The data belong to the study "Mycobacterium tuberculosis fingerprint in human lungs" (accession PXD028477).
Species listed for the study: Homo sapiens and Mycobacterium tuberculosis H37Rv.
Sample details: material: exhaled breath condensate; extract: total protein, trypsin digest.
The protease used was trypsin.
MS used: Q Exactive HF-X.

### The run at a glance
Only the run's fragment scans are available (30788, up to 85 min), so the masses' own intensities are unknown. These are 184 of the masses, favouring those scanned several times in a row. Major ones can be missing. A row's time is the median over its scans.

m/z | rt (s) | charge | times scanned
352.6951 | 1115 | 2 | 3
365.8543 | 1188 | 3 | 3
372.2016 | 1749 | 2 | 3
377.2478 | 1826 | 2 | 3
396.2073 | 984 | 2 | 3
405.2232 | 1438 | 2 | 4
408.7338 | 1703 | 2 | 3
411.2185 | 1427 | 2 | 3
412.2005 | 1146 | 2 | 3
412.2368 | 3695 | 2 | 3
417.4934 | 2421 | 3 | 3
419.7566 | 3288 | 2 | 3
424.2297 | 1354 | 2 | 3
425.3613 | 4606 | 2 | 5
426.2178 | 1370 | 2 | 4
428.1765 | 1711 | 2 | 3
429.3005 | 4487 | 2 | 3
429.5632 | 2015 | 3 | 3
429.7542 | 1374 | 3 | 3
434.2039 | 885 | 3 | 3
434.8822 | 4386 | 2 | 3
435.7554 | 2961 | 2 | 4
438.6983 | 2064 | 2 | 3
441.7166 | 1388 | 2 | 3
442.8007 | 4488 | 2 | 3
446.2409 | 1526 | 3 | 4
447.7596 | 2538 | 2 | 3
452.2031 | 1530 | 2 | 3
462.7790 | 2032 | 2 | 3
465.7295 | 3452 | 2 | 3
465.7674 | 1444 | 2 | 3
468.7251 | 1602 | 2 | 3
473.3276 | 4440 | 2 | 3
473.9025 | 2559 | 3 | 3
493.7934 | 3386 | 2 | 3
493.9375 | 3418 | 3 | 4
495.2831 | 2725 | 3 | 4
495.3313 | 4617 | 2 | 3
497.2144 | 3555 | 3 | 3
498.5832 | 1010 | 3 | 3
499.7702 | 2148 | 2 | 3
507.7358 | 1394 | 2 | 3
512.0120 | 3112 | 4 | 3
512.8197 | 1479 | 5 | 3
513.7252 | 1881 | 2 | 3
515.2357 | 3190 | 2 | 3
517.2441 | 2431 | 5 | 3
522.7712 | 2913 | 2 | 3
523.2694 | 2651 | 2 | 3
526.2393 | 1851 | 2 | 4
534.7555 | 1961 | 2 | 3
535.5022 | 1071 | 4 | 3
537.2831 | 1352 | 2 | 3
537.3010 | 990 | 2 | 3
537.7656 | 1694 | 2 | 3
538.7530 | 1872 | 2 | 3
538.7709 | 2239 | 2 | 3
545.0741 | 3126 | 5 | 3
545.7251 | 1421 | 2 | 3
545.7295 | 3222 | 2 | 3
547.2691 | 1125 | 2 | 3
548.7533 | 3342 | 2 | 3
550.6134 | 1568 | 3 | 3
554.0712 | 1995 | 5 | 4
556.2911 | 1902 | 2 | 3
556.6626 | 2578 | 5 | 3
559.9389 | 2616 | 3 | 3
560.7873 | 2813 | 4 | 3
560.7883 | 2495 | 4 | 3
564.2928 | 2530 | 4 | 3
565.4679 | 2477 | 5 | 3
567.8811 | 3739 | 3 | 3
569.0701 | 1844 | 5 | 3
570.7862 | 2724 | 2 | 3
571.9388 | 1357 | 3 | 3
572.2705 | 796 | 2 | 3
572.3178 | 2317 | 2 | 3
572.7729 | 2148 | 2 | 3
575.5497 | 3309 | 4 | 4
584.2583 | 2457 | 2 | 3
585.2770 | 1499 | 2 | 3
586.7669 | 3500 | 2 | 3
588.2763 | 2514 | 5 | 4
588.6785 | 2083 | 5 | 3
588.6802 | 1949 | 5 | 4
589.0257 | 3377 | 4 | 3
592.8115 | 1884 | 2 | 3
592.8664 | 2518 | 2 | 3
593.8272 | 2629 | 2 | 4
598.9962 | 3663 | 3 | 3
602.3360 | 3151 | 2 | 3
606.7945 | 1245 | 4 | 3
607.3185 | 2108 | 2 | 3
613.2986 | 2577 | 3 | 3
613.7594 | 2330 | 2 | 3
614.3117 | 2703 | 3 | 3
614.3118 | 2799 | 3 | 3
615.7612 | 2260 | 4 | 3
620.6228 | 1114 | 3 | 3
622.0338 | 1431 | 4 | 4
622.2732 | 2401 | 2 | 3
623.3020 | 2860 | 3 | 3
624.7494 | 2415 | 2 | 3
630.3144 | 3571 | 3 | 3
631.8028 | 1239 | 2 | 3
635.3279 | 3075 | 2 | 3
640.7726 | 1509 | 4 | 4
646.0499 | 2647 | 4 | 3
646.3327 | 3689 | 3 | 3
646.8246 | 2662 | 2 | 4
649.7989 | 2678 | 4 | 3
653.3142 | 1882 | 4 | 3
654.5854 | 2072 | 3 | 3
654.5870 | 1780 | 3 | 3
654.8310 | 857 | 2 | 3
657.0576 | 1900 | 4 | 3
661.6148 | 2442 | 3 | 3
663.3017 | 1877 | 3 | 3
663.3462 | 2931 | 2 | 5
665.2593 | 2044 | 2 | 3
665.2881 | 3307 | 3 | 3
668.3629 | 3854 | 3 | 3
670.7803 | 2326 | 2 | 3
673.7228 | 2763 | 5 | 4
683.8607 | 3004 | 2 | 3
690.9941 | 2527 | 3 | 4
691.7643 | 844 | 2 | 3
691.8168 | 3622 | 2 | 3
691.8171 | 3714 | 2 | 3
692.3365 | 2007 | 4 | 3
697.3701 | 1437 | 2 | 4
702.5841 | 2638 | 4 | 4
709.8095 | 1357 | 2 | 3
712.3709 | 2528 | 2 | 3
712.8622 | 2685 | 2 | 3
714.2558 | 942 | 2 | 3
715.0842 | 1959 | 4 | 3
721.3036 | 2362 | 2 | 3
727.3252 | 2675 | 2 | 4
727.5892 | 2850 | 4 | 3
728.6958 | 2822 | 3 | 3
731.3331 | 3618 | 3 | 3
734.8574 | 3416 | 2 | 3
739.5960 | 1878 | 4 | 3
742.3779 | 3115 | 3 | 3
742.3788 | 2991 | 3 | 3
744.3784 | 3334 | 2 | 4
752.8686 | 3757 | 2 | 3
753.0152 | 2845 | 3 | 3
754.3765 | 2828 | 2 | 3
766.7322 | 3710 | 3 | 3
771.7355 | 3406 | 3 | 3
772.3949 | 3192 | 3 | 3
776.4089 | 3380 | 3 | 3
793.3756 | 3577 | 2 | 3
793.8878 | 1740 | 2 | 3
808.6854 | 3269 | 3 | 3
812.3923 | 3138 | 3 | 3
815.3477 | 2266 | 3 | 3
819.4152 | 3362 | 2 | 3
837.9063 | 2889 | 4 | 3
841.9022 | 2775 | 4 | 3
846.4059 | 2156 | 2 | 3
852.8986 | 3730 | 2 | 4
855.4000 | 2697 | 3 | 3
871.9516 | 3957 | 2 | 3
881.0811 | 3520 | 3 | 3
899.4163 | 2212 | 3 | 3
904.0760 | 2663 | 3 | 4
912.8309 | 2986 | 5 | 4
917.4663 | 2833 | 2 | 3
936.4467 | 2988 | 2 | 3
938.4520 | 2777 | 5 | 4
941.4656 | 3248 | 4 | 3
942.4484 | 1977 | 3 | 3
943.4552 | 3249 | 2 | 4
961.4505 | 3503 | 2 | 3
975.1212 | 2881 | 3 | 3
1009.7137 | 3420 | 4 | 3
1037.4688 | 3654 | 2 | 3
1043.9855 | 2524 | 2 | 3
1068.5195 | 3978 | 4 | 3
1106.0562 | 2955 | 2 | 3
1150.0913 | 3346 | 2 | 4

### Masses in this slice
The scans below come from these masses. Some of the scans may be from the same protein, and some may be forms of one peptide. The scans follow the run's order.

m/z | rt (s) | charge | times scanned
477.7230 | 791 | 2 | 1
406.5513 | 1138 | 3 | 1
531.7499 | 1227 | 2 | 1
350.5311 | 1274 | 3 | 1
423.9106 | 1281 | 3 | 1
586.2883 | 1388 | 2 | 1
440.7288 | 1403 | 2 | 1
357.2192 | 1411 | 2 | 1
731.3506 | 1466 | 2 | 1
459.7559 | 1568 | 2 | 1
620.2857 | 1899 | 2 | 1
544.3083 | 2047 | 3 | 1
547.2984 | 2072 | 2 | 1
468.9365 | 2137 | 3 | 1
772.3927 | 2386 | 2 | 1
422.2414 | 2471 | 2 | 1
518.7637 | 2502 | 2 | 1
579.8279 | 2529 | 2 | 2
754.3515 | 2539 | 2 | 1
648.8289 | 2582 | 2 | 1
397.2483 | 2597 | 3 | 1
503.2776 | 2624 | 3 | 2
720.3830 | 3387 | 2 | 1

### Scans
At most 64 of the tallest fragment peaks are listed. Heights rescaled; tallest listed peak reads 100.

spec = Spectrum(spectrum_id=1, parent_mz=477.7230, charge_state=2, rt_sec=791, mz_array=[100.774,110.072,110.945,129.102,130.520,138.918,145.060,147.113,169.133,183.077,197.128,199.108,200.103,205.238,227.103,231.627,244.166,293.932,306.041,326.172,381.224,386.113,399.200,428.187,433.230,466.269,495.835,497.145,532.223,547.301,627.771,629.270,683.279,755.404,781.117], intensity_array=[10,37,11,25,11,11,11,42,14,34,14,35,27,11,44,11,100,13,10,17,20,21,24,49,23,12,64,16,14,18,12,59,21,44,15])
Candidate peptides:
1. VPEPC(+47.98)HPK (prob. 90%)
From: Cornifin-A (SPRR1A, P35321, Homo sapiens) (or a close relative)
Peak annotations: 110.07 [imm H], 129.10 [y(1)-H2O], 147.11 [y(1)], 169.13 [a(2)], 197.13 [b(2)], 199.11 [internal PE-CO], 227.10 [internal PE], 244.17 [y(2)], 326.17 [b(3)], 381.22 [y(3)], 386.11 [internal PC(+47.98)H], 428.19 [y(7)^2], 532.22 [y(4)], 629.27 [y(5)]

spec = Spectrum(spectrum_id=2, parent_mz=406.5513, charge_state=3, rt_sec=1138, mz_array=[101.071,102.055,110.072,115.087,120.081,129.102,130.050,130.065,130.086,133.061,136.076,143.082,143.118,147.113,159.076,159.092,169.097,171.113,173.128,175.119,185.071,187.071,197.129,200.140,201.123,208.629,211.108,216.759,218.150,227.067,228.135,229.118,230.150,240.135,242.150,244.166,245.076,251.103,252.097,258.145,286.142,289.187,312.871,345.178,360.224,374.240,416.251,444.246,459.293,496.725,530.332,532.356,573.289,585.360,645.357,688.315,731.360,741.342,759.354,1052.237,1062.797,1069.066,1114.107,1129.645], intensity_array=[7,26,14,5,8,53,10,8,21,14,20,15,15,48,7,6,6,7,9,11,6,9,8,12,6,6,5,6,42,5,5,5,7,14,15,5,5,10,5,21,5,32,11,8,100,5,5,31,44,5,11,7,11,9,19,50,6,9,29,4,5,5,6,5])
Candidate peptides:
1. KESVEDAVAAAK (prob. 99%)
From: Chaperonin GroEL 1 (groEL1, P9WPE9, Mycobacterium tuberculosis)
Peak annotations: 102.06 [imm E], 115.09 [internal AA-CO], 129.10 [y(1)-H2O], 130.09 [y(1)-NH3], 143.08 [internal AA], 143.12 [internal AV-CO], 147.11 [y(1)], 159.08 [internal DA-CO], 171.11 [internal AV], 187.07 [internal DA], 200.14 [y(2)-H2O], 201.12 [y(2)-NH3], 211.11 [internal VE-H2O], 218.15 [y(2)], 227.07 [internal ED-H2O], 229.12 [internal VE], 230.15 [y(5)^2], 240.14 [b(2)-H2O], 242.15 [internal AVA], 245.08 [internal ED], 258.15 [b(2)], 286.14 [internal DAV], 289.19 [y(3)], 345.18 [b(3)], 360.22 [y(4)], 416.25 [a(4)], 444.25 [b(4)], 459.29 [y(5)], 530.33 [y(6)], 573.29 [b(5)], 645.36 [y(7)], 688.32 [b(6)], 731.36 [a(7)], 741.34 [b(7)-H2O], 759.35 [b(7)]

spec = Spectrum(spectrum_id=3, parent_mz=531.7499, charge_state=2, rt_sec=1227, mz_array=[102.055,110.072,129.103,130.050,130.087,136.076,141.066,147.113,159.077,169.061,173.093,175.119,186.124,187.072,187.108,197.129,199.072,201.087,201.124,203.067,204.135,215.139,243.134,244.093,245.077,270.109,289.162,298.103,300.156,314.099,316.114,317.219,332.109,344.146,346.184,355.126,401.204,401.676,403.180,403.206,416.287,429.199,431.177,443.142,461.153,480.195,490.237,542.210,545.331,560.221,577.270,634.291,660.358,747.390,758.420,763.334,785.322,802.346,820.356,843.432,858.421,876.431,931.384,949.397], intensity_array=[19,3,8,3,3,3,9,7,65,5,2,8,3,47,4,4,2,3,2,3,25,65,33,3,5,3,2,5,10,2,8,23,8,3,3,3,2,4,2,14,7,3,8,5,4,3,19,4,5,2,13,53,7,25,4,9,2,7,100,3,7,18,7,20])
Candidate peptides:
1. DAESDEVLGK (prob. 99%)
From: Integration host factor (mihF, P71658, Mycobacterium tuberculosis)
Peak annotations: 102.06 [imm E], 129.10 [y(1)-H2O], 130.09 [y(1)-NH3], 147.11 [y(1)], 159.08 [a(2)], 169.06 [b(2)-H2O], 186.12 [y(2)-H2O], 187.07 [b(2)], 187.11 [y(2)-NH3], 204.14 [y(2)], 298.10 [b(3)-H2O], 314.10 [internal ESD-H2O], 316.11 [b(3)], 317.22 [y(3)], 332.11 [internal ESD], 344.15 [internal DEV], 416.29 [y(4)], 431.18 [internal SDEV], 461.15 [internal ESDE], 545.33 [y(5)], 660.36 [y(6)], 747.39 [y(7)], 858.42 [y(8)-H2O], 876.43 [y(8)]

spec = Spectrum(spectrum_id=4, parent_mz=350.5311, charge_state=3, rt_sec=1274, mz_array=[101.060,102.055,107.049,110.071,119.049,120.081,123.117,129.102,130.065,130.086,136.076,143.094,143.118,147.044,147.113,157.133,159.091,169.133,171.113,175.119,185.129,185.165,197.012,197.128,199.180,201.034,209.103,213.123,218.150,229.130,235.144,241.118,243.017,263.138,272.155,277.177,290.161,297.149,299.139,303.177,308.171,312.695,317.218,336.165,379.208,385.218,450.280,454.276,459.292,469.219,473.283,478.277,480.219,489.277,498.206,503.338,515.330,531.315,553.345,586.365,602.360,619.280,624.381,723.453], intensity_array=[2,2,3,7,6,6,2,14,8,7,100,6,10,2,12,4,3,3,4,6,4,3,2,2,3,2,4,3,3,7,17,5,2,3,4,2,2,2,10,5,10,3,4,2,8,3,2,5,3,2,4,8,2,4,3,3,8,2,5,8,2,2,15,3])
Candidate peptides:
1. YYVAVHAVK (prob. 99%)
From: UPF0098 protein Rv2140c (Rv2140c, P9WFN1, Mycobacterium tuberculosis)
Peak annotations: 110.07 [imm H], 129.10 [y(1)-H2O], 130.09 [y(1)-NH3], 136.08 [imm Y], 143.12 [internal VA-CO], 147.11 [y(1)], 171.11 [internal VA], 209.10 [internal HA], 235.14 [internal YV-CO], 263.14 [internal YV], 277.18 [y(5)^2], 299.14 [a(2)], 308.17 [internal AVH], 312.70 [y(6)^2], 317.22 [y(3)], 379.21 [internal AVHA], 454.28 [y(4)], 553.35 [y(5)], 624.38 [y(6)], 723.45 [y(7)]

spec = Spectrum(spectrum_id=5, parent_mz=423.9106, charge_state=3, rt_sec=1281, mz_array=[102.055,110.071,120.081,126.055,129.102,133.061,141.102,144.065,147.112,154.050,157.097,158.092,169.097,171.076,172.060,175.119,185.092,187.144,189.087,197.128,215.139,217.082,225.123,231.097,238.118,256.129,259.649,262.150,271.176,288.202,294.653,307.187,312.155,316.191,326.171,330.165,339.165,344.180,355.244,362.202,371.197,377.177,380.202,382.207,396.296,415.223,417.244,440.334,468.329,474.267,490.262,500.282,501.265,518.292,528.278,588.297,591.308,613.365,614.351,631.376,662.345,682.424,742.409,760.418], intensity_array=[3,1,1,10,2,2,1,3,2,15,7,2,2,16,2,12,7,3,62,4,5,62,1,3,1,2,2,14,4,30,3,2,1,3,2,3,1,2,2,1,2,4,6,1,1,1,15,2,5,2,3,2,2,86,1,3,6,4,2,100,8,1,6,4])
Candidate peptides:
1. RVVIVDPETNK (prob. 35%)
2. other (prob. 65%)
From: Desmoplakin (DSP, P15924, Homo sapiens), if the peptide is right
Peak annotations: 102.06 [imm E], 120.08 [b(2)-NH3^2], 129.10 [y(1)-H2O], 147.11 [y(1)], 294.65 [y(5)^2], 355.24 [b(3)], 362.20 [y(3)], 440.33 [a(4)], 468.33 [b(4)], 588.30 [y(5)], 682.42 [b(6)]

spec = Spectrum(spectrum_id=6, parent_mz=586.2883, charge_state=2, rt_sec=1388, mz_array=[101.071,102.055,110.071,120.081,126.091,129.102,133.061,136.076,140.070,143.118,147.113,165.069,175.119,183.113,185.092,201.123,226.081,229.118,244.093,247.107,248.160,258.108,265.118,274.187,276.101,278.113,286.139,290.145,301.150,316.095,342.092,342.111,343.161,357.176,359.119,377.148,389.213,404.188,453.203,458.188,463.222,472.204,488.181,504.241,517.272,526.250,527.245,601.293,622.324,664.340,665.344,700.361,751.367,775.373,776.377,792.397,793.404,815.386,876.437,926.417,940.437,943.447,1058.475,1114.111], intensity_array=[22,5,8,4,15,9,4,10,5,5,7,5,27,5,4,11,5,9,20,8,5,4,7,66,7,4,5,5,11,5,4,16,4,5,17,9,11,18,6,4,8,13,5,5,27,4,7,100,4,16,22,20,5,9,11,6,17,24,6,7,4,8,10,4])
Candidate peptides:
1. LDQDVPDDVR (prob. 90%)
From: D-3-phosphoglycerate dehydrogenase (serA, P9WNX3, Mycobacterium tuberculosis)
Peak annotations: 101.07 [imm Q], 175.12 [y(1)], 201.12 [a(2)], 229.12 [b(2)], 244.09 [internal DQ], 274.19 [y(2)], 301.15 [y(5)^2], 343.16 [internal QDV], 357.18 [b(3)], 359.12 [internal DQD], 389.21 [y(3)], 458.19 [internal DQDV], 463.22 [y(8)-H2O^2], 472.20 [b(4)], 504.24 [y(4)], 601.29 [y(5)], 700.36 [y(6)], 815.39 [y(7)], 926.42 [y(8)-NH3], 943.45 [y(8)], 1058.48 [y(9)]

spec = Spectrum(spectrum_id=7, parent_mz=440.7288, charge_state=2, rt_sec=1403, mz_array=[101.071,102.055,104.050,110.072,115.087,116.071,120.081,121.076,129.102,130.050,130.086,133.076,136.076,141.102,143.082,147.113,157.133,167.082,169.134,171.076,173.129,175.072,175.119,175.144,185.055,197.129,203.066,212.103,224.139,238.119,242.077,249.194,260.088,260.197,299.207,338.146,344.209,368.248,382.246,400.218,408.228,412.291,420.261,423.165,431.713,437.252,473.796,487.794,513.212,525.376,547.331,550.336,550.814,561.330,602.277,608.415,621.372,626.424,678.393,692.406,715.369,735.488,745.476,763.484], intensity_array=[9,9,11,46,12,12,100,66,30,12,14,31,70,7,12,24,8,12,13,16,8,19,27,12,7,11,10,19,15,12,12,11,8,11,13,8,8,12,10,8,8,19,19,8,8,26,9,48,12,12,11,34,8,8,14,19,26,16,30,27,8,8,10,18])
Candidate peptides:
1. DSGALYVR (prob. 99%)
From: ESX-5 secretion system ATPase EccB5 (eccB5, P9WNQ9, Mycobacterium tuberculosis)
Peak annotations: 136.08 [imm Y], 175.07 [a(2)], 175.12 [y(1)], 185.06 [b(2)-H2O], 203.07 [b(2)], 242.08 [b(3)-H2O], 260.09 [b(3)], 437.25 [y(3)], 550.34 [y(4)], 621.37 [y(5)], 678.39 [y(6)]

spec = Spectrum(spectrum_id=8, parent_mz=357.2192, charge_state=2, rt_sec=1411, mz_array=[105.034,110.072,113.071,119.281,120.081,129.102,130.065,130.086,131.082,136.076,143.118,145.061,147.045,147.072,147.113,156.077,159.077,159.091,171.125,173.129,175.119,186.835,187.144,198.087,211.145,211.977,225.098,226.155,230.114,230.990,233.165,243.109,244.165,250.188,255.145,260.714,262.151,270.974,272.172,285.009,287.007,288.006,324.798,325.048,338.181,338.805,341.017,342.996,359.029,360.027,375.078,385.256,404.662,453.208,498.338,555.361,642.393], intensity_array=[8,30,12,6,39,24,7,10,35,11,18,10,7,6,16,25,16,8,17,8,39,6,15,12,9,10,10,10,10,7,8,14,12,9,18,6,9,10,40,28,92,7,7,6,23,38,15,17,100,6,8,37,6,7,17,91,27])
Candidate peptides:
1. ASGLLPR (prob. 99%)
From: dTDP-4-dehydrorhamnose 3,5-epimerase (rmlC, P9WH11, Mycobacterium tuberculosis)
Peak annotations: 131.08 [a(2)], 159.08 [b(2)], 175.12 [y(1)], 198.09 [b(3)-H2O], 255.15 [y(2)-NH3], 272.17 [y(2)], 385.26 [y(3)], 498.34 [y(4)], 555.36 [y(5)], 642.39 [y(6)]

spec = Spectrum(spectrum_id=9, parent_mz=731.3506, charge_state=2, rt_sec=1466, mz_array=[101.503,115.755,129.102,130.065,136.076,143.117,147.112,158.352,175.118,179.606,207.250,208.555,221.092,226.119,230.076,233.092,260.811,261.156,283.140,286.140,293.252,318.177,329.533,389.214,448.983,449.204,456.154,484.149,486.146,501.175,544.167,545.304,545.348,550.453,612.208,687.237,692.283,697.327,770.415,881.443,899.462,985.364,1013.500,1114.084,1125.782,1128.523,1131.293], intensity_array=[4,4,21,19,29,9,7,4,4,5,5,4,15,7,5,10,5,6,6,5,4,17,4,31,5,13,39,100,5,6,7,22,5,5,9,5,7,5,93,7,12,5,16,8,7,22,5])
Candidate peptides:
1. YGIDNEPQGVAGGGK (prob. 99%)
From: ESX-3 secretion system ATPase EccB3 (eccB3, P9WNR3, Mycobacterium tuberculosis)
Peak annotations: 129.10 [y(1)-H2O], 136.08 [imm Y], 147.11 [y(1)], 221.09 [b(2)], 226.12 [internal PQ], 230.08 [internal DN], 261.16 [y(3)], 283.14 [internal PQG], 286.14 [internal GID], 318.18 [y(4)], 389.21 [y(5)], 449.20 [b(4)], 545.30 [y(7)], 692.28 [b(6)], 770.42 [y(9)], 881.44 [y(10)-H2O], 899.46 [y(10)], 1013.50 [y(11)], 1128.52 [y(12)]

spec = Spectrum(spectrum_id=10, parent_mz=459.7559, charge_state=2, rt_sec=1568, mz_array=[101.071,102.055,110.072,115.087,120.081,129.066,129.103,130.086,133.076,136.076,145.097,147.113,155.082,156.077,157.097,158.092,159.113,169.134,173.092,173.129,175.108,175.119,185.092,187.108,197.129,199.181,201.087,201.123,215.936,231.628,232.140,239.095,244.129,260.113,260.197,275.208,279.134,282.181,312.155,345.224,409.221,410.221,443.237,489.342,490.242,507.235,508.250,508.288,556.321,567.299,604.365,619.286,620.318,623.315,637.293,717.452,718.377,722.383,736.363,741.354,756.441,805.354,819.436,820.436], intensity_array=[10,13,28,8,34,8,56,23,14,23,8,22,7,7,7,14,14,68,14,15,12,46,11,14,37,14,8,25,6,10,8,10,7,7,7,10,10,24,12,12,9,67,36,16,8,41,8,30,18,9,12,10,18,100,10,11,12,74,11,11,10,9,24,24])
Candidate peptides:
1. VPVDVAYR (prob. 99%)
From: Plectin (PLEC, Q15149, Homo sapiens) (or a close relative)
Peak annotations: 136.08 [imm Y], 158.09 [y(1)-NH3], 169.13 [a(2)], 175.12 [y(1)], 197.13 [b(2)], 312.16 [internal PVD], 409.22 [y(3)], 410.22 [y(7)^2], 508.29 [y(4)], 623.32 [y(5)], 722.38 [y(6)], 819.44 [y(7)], 820.44 [y(7) 13C]

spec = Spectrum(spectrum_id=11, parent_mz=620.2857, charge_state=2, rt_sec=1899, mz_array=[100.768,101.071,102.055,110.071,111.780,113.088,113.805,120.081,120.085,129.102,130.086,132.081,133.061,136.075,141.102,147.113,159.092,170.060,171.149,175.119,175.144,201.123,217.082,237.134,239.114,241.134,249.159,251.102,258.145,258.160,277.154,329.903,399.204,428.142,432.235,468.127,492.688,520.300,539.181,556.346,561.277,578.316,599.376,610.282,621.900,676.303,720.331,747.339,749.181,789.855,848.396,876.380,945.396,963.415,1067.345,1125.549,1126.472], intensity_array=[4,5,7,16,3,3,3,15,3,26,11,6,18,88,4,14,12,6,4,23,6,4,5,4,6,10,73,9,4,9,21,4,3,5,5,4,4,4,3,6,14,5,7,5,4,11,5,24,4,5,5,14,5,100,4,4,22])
Candidate peptides:
1. IYSEADEAWR (prob. 99%)
From: ESX-1 secretion-associated protein EspC (espC, P9WJD7, Mycobacterium tuberculosis)
Peak annotations: 102.06 [imm E], 136.08 [imm Y], 159.09 [imm W], 175.12 [y(1)], 217.08 [internal SE], 249.16 [a(2)], 251.10 [internal YS], 277.15 [b(2)], 432.24 [y(3)], 561.28 [y(4)], 676.30 [y(5)], 747.34 [y(6)], 876.38 [y(7)], 945.40 [y(8)-H2O], 963.42 [y(8)], 1126.47 [y(9)]

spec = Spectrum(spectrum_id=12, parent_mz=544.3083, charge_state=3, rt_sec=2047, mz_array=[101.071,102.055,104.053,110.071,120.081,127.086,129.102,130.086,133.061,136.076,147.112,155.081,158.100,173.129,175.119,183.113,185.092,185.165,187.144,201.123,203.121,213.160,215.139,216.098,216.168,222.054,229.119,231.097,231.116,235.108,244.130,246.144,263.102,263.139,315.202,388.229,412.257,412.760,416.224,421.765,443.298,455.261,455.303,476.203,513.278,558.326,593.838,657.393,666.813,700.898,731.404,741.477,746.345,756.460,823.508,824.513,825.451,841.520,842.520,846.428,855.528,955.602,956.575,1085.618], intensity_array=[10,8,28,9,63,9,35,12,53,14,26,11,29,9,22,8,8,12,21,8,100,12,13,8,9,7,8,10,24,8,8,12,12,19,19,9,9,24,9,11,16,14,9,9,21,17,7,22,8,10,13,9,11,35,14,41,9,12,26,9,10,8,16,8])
Candidate peptides:
1. MVLTTETVVVDKPAK (prob. 99%)
From: Chaperonin GroEL 1 (groEL1, P9WPE9, Mycobacterium tuberculosis)
Peak annotations: 102.06 [imm E], 104.05 [imm M], 129.10 [y(1)-H2O], 130.09 [y(1)-NH3], 147.11 [y(1)], 201.12 [y(2)-NH3], 203.12 [a(2)], 231.12 [b(2)], 315.20 [y(3)], 443.30 [y(4)], 558.33 [y(5)], 593.84 [y(11)^2], 657.39 [y(6)], 700.90 [y(13)^2], 756.46 [y(7)], 855.53 [y(8)], 956.58 [y(9)], 1085.62 [y(10)]

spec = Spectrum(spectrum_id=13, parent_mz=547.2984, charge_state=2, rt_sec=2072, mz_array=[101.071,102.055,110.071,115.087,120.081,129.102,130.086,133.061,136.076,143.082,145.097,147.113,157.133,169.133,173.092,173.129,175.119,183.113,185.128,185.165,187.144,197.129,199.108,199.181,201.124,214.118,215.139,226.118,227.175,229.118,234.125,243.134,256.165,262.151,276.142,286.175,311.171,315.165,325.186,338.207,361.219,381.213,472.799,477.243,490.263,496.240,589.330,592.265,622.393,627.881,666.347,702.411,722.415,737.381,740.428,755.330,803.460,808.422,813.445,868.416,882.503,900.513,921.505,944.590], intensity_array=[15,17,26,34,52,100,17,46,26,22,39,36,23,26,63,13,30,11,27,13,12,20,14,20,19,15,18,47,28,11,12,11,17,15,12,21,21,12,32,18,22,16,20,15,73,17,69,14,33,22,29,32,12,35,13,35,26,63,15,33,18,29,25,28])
Candidate peptides:
1. TAIAAAVDAYK (prob. 99%)
From: D-3-phosphoglycerate dehydrogenase (serA, P9WNX3, Mycobacterium tuberculosis)
Peak annotations: 129.10 [y(1)-H2O], 130.09 [y(1)-NH3], 136.08 [imm Y], 145.10 [a(2)], 147.11 [y(1)], 173.09 [b(2)], 214.12 [internal AAA], 256.17 [internal AIA], 286.18 [b(3)], 381.21 [y(3)], 496.24 [y(4)], 666.35 [y(6)], 737.38 [y(7)], 808.42 [y(8)], 921.51 [y(9)]
Probable co-eluting peptide: KVPQVSTPTLVEVSR, charge 3, m/z 547.32; its peaks: 175.12 [y(1)], 262.15 [y(2)], 361.22 [y(3)], 490.26 [y(4)], 589.33 [y(5)], 702.41 [y(6)], 740.43 [b(7)], 803.46 [y(7)], 900.51 [y(8)]

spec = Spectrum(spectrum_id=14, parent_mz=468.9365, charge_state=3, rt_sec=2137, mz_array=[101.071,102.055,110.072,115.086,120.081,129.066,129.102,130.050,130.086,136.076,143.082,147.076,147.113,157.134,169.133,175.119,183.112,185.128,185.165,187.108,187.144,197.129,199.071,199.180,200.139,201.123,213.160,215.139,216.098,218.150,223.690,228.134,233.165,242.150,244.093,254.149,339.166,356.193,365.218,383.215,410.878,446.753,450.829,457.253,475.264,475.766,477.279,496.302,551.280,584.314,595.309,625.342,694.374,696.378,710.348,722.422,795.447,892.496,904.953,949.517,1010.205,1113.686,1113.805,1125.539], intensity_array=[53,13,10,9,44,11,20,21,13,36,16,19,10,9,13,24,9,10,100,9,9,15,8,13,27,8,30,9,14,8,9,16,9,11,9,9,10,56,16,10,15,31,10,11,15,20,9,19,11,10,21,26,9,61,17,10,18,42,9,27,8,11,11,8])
Candidate peptides:
1. VIAATGPVAELAHR (prob. 99%)
From: Glutamine--fructose-6-phosphate aminotransferase [isomerizing] (glmS, P9WN49, Mycobacterium tuberculosis)
Peak annotations: 102.06 [imm E], 110.07 [imm H], 175.12 [y(1)], 185.17 [a(2)], 213.16 [b(2)], 254.15 [internal GPV], 383.22 [y(3)], 446.75 [y(8)^2], 475.26 [y(9)^2], 496.30 [y(4)], 625.34 [y(5)], 696.38 [y(6)], 795.45 [y(7)], 892.50 [y(8)], 949.52 [y(9)]

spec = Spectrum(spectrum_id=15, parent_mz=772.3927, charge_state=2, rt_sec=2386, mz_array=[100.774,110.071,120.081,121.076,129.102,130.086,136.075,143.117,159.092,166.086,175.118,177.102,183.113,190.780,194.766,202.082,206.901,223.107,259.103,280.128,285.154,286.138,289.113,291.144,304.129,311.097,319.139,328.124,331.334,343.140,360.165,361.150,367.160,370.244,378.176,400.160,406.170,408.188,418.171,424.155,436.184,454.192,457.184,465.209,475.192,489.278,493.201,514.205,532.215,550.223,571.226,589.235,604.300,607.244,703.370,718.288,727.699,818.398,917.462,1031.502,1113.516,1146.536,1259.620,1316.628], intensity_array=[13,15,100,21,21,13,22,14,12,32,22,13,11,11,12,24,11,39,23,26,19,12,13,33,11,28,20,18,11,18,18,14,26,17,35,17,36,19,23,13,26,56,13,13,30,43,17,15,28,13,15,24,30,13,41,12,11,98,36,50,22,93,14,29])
Candidate peptides:
1. AGVGLDNVDVDAATAR (prob. 99%)
From: D-3-phosphoglycerate dehydrogenase (serA, P9WNX3, Mycobacterium tuberculosis)
Peak annotations: 175.12 [y(1)], 285.15 [b(4)], 286.14 [internal GLD], 489.28 [y(5)], 604.30 [y(6)], 703.37 [y(7)], 818.40 [y(8)], 917.46 [y(9)], 1031.50 [y(10)], 1146.54 [y(11)], 1259.62 [y(12)], 1316.63 [y(13)]

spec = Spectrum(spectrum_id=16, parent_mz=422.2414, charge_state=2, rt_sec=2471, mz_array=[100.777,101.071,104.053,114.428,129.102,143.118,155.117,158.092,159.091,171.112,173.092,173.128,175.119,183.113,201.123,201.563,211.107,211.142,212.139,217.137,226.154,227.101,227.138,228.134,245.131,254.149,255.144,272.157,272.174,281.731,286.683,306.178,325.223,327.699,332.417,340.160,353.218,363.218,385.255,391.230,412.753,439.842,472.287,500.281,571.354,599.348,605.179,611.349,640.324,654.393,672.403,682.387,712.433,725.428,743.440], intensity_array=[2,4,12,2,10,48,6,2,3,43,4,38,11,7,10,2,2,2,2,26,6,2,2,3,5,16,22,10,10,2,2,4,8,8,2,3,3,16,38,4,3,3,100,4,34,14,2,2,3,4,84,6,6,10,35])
Candidate peptides:
1. MLVDPLR (prob. 95%)
From: ESX-3 secretion system ATPase EccB3 (eccB3, P9WNR3, Mycobacterium tuberculosis) (or a close relative)
Peak annotations: 104.05 [imm M], 158.09 [y(1)-NH3], 175.12 [y(1)], 217.14 [a(2)], 245.13 [b(2)], 385.26 [y(3)], 500.28 [y(4)], 599.35 [y(5)], 712.43 [y(6)]
Probable co-eluting peptide: VATVSLPR, charge 2, m/z 421.76; its peaks: 171.11 [b(2)], 272.16 [b(3)], 472.29 [y(4)], 571.35 [y(5)], 672.40 [y(6)], 743.44 [y(7)]

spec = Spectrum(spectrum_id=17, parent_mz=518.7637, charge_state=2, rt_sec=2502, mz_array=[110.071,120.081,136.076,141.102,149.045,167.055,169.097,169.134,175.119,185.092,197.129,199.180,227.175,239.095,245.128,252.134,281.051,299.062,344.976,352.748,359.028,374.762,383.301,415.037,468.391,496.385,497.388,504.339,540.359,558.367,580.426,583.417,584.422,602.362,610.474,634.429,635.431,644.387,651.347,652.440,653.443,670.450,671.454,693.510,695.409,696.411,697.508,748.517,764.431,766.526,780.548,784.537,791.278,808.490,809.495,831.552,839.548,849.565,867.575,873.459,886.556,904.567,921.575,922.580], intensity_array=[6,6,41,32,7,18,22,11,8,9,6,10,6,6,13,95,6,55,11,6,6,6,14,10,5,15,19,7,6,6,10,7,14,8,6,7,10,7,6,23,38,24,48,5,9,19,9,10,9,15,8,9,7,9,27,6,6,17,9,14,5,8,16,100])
Candidate peptides:
1. YGGDAWVIR (prob. 90%)
From: ESX-5 secretion system ATPase EccB5 (eccB5, P9WNQ9, Mycobacterium tuberculosis)
Peak annotations: 136.08 [imm Y], 175.12 [y(1)], 644.39 [y(5)], 873.46 [y(8)]

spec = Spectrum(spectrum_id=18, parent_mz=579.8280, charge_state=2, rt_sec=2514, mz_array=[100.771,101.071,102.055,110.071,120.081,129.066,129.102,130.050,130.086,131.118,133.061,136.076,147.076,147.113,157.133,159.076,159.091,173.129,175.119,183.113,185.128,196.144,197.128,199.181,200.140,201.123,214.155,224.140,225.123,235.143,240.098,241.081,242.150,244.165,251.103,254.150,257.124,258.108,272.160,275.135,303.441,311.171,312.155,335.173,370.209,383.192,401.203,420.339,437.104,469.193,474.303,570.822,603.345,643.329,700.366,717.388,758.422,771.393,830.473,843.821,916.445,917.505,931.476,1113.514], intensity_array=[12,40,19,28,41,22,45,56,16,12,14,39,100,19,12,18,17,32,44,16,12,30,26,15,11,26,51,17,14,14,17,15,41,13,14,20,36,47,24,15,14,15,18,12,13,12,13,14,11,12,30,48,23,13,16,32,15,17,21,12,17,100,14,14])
Candidate peptides:
1. QLSLNESVLR (prob. 99%)
From: Small ribosomal subunit protein bS6 (rpsF, P9WH31, Mycobacterium tuberculosis)
Peak annotations: 101.07 [a(1)], 102.06 [imm E], 175.12 [y(1)], 214.16 [a(2)], 224.14 [b(2)-H2O], 225.12 [b(2)-NH3], 242.15 [b(2)], 311.17 [b(3)-H2O], 312.16 [b(3)-NH3], 474.30 [y(4)], 570.82 [precursor-H2O^2], 603.35 [y(5)], 700.37 [y(6)-NH3], 717.39 [y(6)], 830.47 [y(7)], 917.51 [y(8)]

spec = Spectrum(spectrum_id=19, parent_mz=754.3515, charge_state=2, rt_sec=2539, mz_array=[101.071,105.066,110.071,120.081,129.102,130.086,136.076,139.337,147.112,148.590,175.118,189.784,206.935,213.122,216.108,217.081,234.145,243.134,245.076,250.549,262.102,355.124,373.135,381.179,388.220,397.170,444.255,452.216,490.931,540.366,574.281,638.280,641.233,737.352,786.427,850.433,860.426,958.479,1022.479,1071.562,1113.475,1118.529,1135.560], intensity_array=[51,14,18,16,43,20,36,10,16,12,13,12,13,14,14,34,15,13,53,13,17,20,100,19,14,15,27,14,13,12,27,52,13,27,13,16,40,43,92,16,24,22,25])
Candidate peptides:
1. DEQIGDLVGEAM(+15.99)SK (prob. 99%)
From: Chaperonin GroEL 1 (groEL1, P9WPE9, Mycobacterium tuberculosis)
Peak annotations: 101.07 [imm Q], 129.10 [y(1)-H2O], 130.09 [y(1)-NH3], 147.11 [y(1)], 217.08 [a(2)], 234.15 [y(2)], 245.08 [b(2)], 355.12 [b(3)-H2O], 373.14 [b(3)], 381.18 [y(3)], 388.22 [y(4)-CH4SO], 452.22 [y(4)], 574.28 [y(6)-CH4SO], 638.28 [y(6)], 641.23 [b(6)-NH3], 737.35 [y(7)], 850.43 [y(8)], 958.48 [y(10)-CH4SO], 1022.48 [y(10)], 1071.56 [y(11)-CH4SO], 1118.53 [y(11)-NH3], 1135.56 [y(11)]

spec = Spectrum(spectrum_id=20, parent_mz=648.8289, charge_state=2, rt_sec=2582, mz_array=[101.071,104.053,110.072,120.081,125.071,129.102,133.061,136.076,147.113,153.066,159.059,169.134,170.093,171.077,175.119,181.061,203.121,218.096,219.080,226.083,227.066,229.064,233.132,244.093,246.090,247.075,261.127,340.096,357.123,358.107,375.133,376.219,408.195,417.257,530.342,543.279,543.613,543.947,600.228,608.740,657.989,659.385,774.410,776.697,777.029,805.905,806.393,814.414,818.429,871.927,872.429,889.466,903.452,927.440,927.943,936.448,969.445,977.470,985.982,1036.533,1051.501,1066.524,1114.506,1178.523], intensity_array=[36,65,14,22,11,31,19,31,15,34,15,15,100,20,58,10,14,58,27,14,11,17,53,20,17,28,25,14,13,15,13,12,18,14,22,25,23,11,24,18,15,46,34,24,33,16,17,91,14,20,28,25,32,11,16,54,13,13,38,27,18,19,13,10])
Candidate peptides:
1. M(+15.99)LFAEALETQK (prob. 99%)
From: Probable fatty oxidation protein FadB (fadB, O53872, Mycobacterium tuberculosis)
Peak annotations: 101.07 [imm Q], 104.05 [imm M], 120.08 [imm F], 129.10 [y(1)-H2O], 147.11 [y(1)], 233.13 [a(2)], 261.13 [b(2)], 376.22 [y(3)], 408.20 [b(3)], 818.43 [y(7)], 872.43 [y(8)-NH3], 889.47 [y(8)], 1036.53 [y(9)]

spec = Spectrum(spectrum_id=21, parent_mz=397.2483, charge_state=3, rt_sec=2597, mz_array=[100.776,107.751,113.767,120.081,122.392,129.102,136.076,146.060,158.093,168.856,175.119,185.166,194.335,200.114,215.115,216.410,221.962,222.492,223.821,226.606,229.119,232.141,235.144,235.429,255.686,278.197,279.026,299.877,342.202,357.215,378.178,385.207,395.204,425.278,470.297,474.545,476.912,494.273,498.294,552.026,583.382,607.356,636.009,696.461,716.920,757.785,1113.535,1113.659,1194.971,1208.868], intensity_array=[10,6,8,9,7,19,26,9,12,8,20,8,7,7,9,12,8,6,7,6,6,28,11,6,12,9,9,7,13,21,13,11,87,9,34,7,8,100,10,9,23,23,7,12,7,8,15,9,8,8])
Candidate peptides:
1. IKDLLIVYGR (prob. 98%)
From: Long-chain-fatty-acid--AMP ligase FadD28 (fadD28, P9WQ59, Mycobacterium tuberculosis) (or a close relative)
Peak annotations: 136.08 [imm Y], 158.09 [y(1)-NH3], 175.12 [y(1)], 215.12 [y(2)-NH3], 229.12 [internal DL], 232.14 [y(2)], 342.20 [internal DLL], 357.22 [b(3)], 378.18 [y(3)-NH3], 395.20 [y(3)], 470.30 [b(4)], 494.27 [y(4)], 583.38 [b(5)], 607.36 [y(5)], 696.46 [b(6)]

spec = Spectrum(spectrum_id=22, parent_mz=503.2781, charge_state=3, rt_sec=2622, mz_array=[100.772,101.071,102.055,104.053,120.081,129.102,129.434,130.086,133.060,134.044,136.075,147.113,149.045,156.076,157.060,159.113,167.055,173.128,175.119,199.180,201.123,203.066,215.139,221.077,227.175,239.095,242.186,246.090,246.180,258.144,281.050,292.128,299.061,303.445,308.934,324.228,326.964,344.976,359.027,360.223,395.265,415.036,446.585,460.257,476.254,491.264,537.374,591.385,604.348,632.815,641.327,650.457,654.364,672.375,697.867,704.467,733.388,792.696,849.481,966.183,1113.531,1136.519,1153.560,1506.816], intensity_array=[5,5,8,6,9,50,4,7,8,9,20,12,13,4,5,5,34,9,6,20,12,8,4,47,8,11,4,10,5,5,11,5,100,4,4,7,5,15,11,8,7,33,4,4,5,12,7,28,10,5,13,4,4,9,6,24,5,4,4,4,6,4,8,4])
Candidate peptides:
1. LLKEYQELMNVK (prob. 99%)
From: Keratin, type II cytoskeletal 6B (KRT6B, P04259, Homo sapiens) (or a close relative)
Peak annotations: 101.07 [imm Q], 102.06 [imm E], 104.05 [imm M], 129.10 [y(1)-H2O], 130.09 [y(1)-NH3], 136.08 [imm Y], 147.11 [y(1)], 199.18 [a(2)], 227.18 [b(2)], 246.18 [y(2)], 360.22 [y(3)], 491.26 [y(4)], 604.35 [y(5)], 632.82 [y(10)-NH3^2], 641.33 [y(10)^2], 697.87 [y(11)^2], 733.39 [y(6)], 1136.52 [y(9)-NH3], 1153.56 [y(9)]

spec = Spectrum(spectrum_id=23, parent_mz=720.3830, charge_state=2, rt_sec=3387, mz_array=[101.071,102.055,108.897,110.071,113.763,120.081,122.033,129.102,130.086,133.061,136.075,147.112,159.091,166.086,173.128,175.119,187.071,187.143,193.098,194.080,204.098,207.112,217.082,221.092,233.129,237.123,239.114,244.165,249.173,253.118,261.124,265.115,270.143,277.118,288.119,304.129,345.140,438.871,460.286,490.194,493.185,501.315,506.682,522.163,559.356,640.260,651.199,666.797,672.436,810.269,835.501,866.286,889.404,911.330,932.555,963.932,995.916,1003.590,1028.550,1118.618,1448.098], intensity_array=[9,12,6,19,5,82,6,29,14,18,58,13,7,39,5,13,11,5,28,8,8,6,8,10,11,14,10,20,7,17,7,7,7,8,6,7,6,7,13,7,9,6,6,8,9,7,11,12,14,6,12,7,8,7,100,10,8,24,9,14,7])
Candidate peptides:
1. GYTDAPYLVLATR (prob. 99%)
From: DNA gyrase subunit A (gyrA, P9WG47, Mycobacterium tuberculosis)
Peak annotations: 136.08 [imm Y], 175.12 [y(1)], 193.10 [a(2)], 221.09 [b(2)], 288.12 [internal TDA], 304.13 [b(3)-H2O], 460.29 [y(4)], 490.19 [b(5)-H2O], 559.36 [y(5)], 672.44 [y(6)], 835.50 [y(7)], 932.56 [y(8)], 1003.59 [y(9)], 1118.62 [y(10)]

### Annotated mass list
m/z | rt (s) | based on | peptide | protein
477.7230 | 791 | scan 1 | VPEPC(+47.98)HPK | SPRR1A (or a close relative)
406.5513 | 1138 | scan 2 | KESVEDAVAAAK | groEL1
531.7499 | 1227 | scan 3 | DAESDEVLGK | mihF
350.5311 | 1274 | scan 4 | YYVAVHAVK | Rv2140c
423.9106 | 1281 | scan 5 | RVVIVDPETNK (only a guess) | DSP, if the peptide is right
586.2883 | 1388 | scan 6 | LDQDVPDDVR | serA
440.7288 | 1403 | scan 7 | DSGALYVR | eccB5
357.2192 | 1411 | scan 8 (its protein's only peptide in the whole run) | ASGLLPR | rmlC (rests on one peptide)
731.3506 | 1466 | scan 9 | YGIDNEPQGVAGGGK | eccB3
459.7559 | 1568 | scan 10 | VPVDVAYR | PLEC (or a close relative)
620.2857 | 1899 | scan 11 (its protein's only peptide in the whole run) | IYSEADEAWR | espC (rests on one peptide)
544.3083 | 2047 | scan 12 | MVLTTETVVVDKPAK | groEL1
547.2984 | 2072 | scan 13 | TAIAAAVDAYK | serA
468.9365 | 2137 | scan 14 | VIAATGPVAELAHR | glmS
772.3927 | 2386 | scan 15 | AGVGLDNVDVDAATAR | serA
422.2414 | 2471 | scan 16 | MLVDPLR | eccB3 (or a close relative)
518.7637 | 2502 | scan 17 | YGGDAWVIR | eccB5
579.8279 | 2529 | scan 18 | QLSLNESVLR | rpsF
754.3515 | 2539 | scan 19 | DEQIGDLVGEAM(+15.99)SK | groEL1
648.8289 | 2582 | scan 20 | M(+15.99)LFAEALETQK | fadB
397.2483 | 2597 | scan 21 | IKDLLIVYGR | fadD28 (or a close relative)
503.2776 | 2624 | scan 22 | LLKEYQELMNVK | KRT6B (or a close relative)
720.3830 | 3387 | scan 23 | GYTDAPYLVLATR | gyrA

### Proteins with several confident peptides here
- Scans 2, 12 and 19: 3 peptides of Chaperonin GroEL 1 (groEL1, P9WPE9, Mycobacterium tuberculosis). These scans cover residues 153-166, 391-402 and 513-527 of its 539 residues.
- Scans 6, 13 and 15: 3 peptides of D-3-phosphoglycerate dehydrogenase (serA, P9WNX3, Mycobacterium tuberculosis). These scans cover residues 72-87 and 501-521 of its 528 residues.
- Scans 7 and 17: 2 peptides of ESX-5 secretion system ATPase EccB5 (eccB5, P9WNQ9, Mycobacterium tuberculosis). These scans cover residues 92-99 and 205-213 of its 506 residues.
- Scans 9 and 16: 2 peptides of ESX-3 secretion system ATPase EccB3 (eccB3, P9WNR3, Mycobacterium tuberculosis). These scans cover residues 63-69 and 467-481 of its 538 residues. 1 of the peptides could also come from a close relative.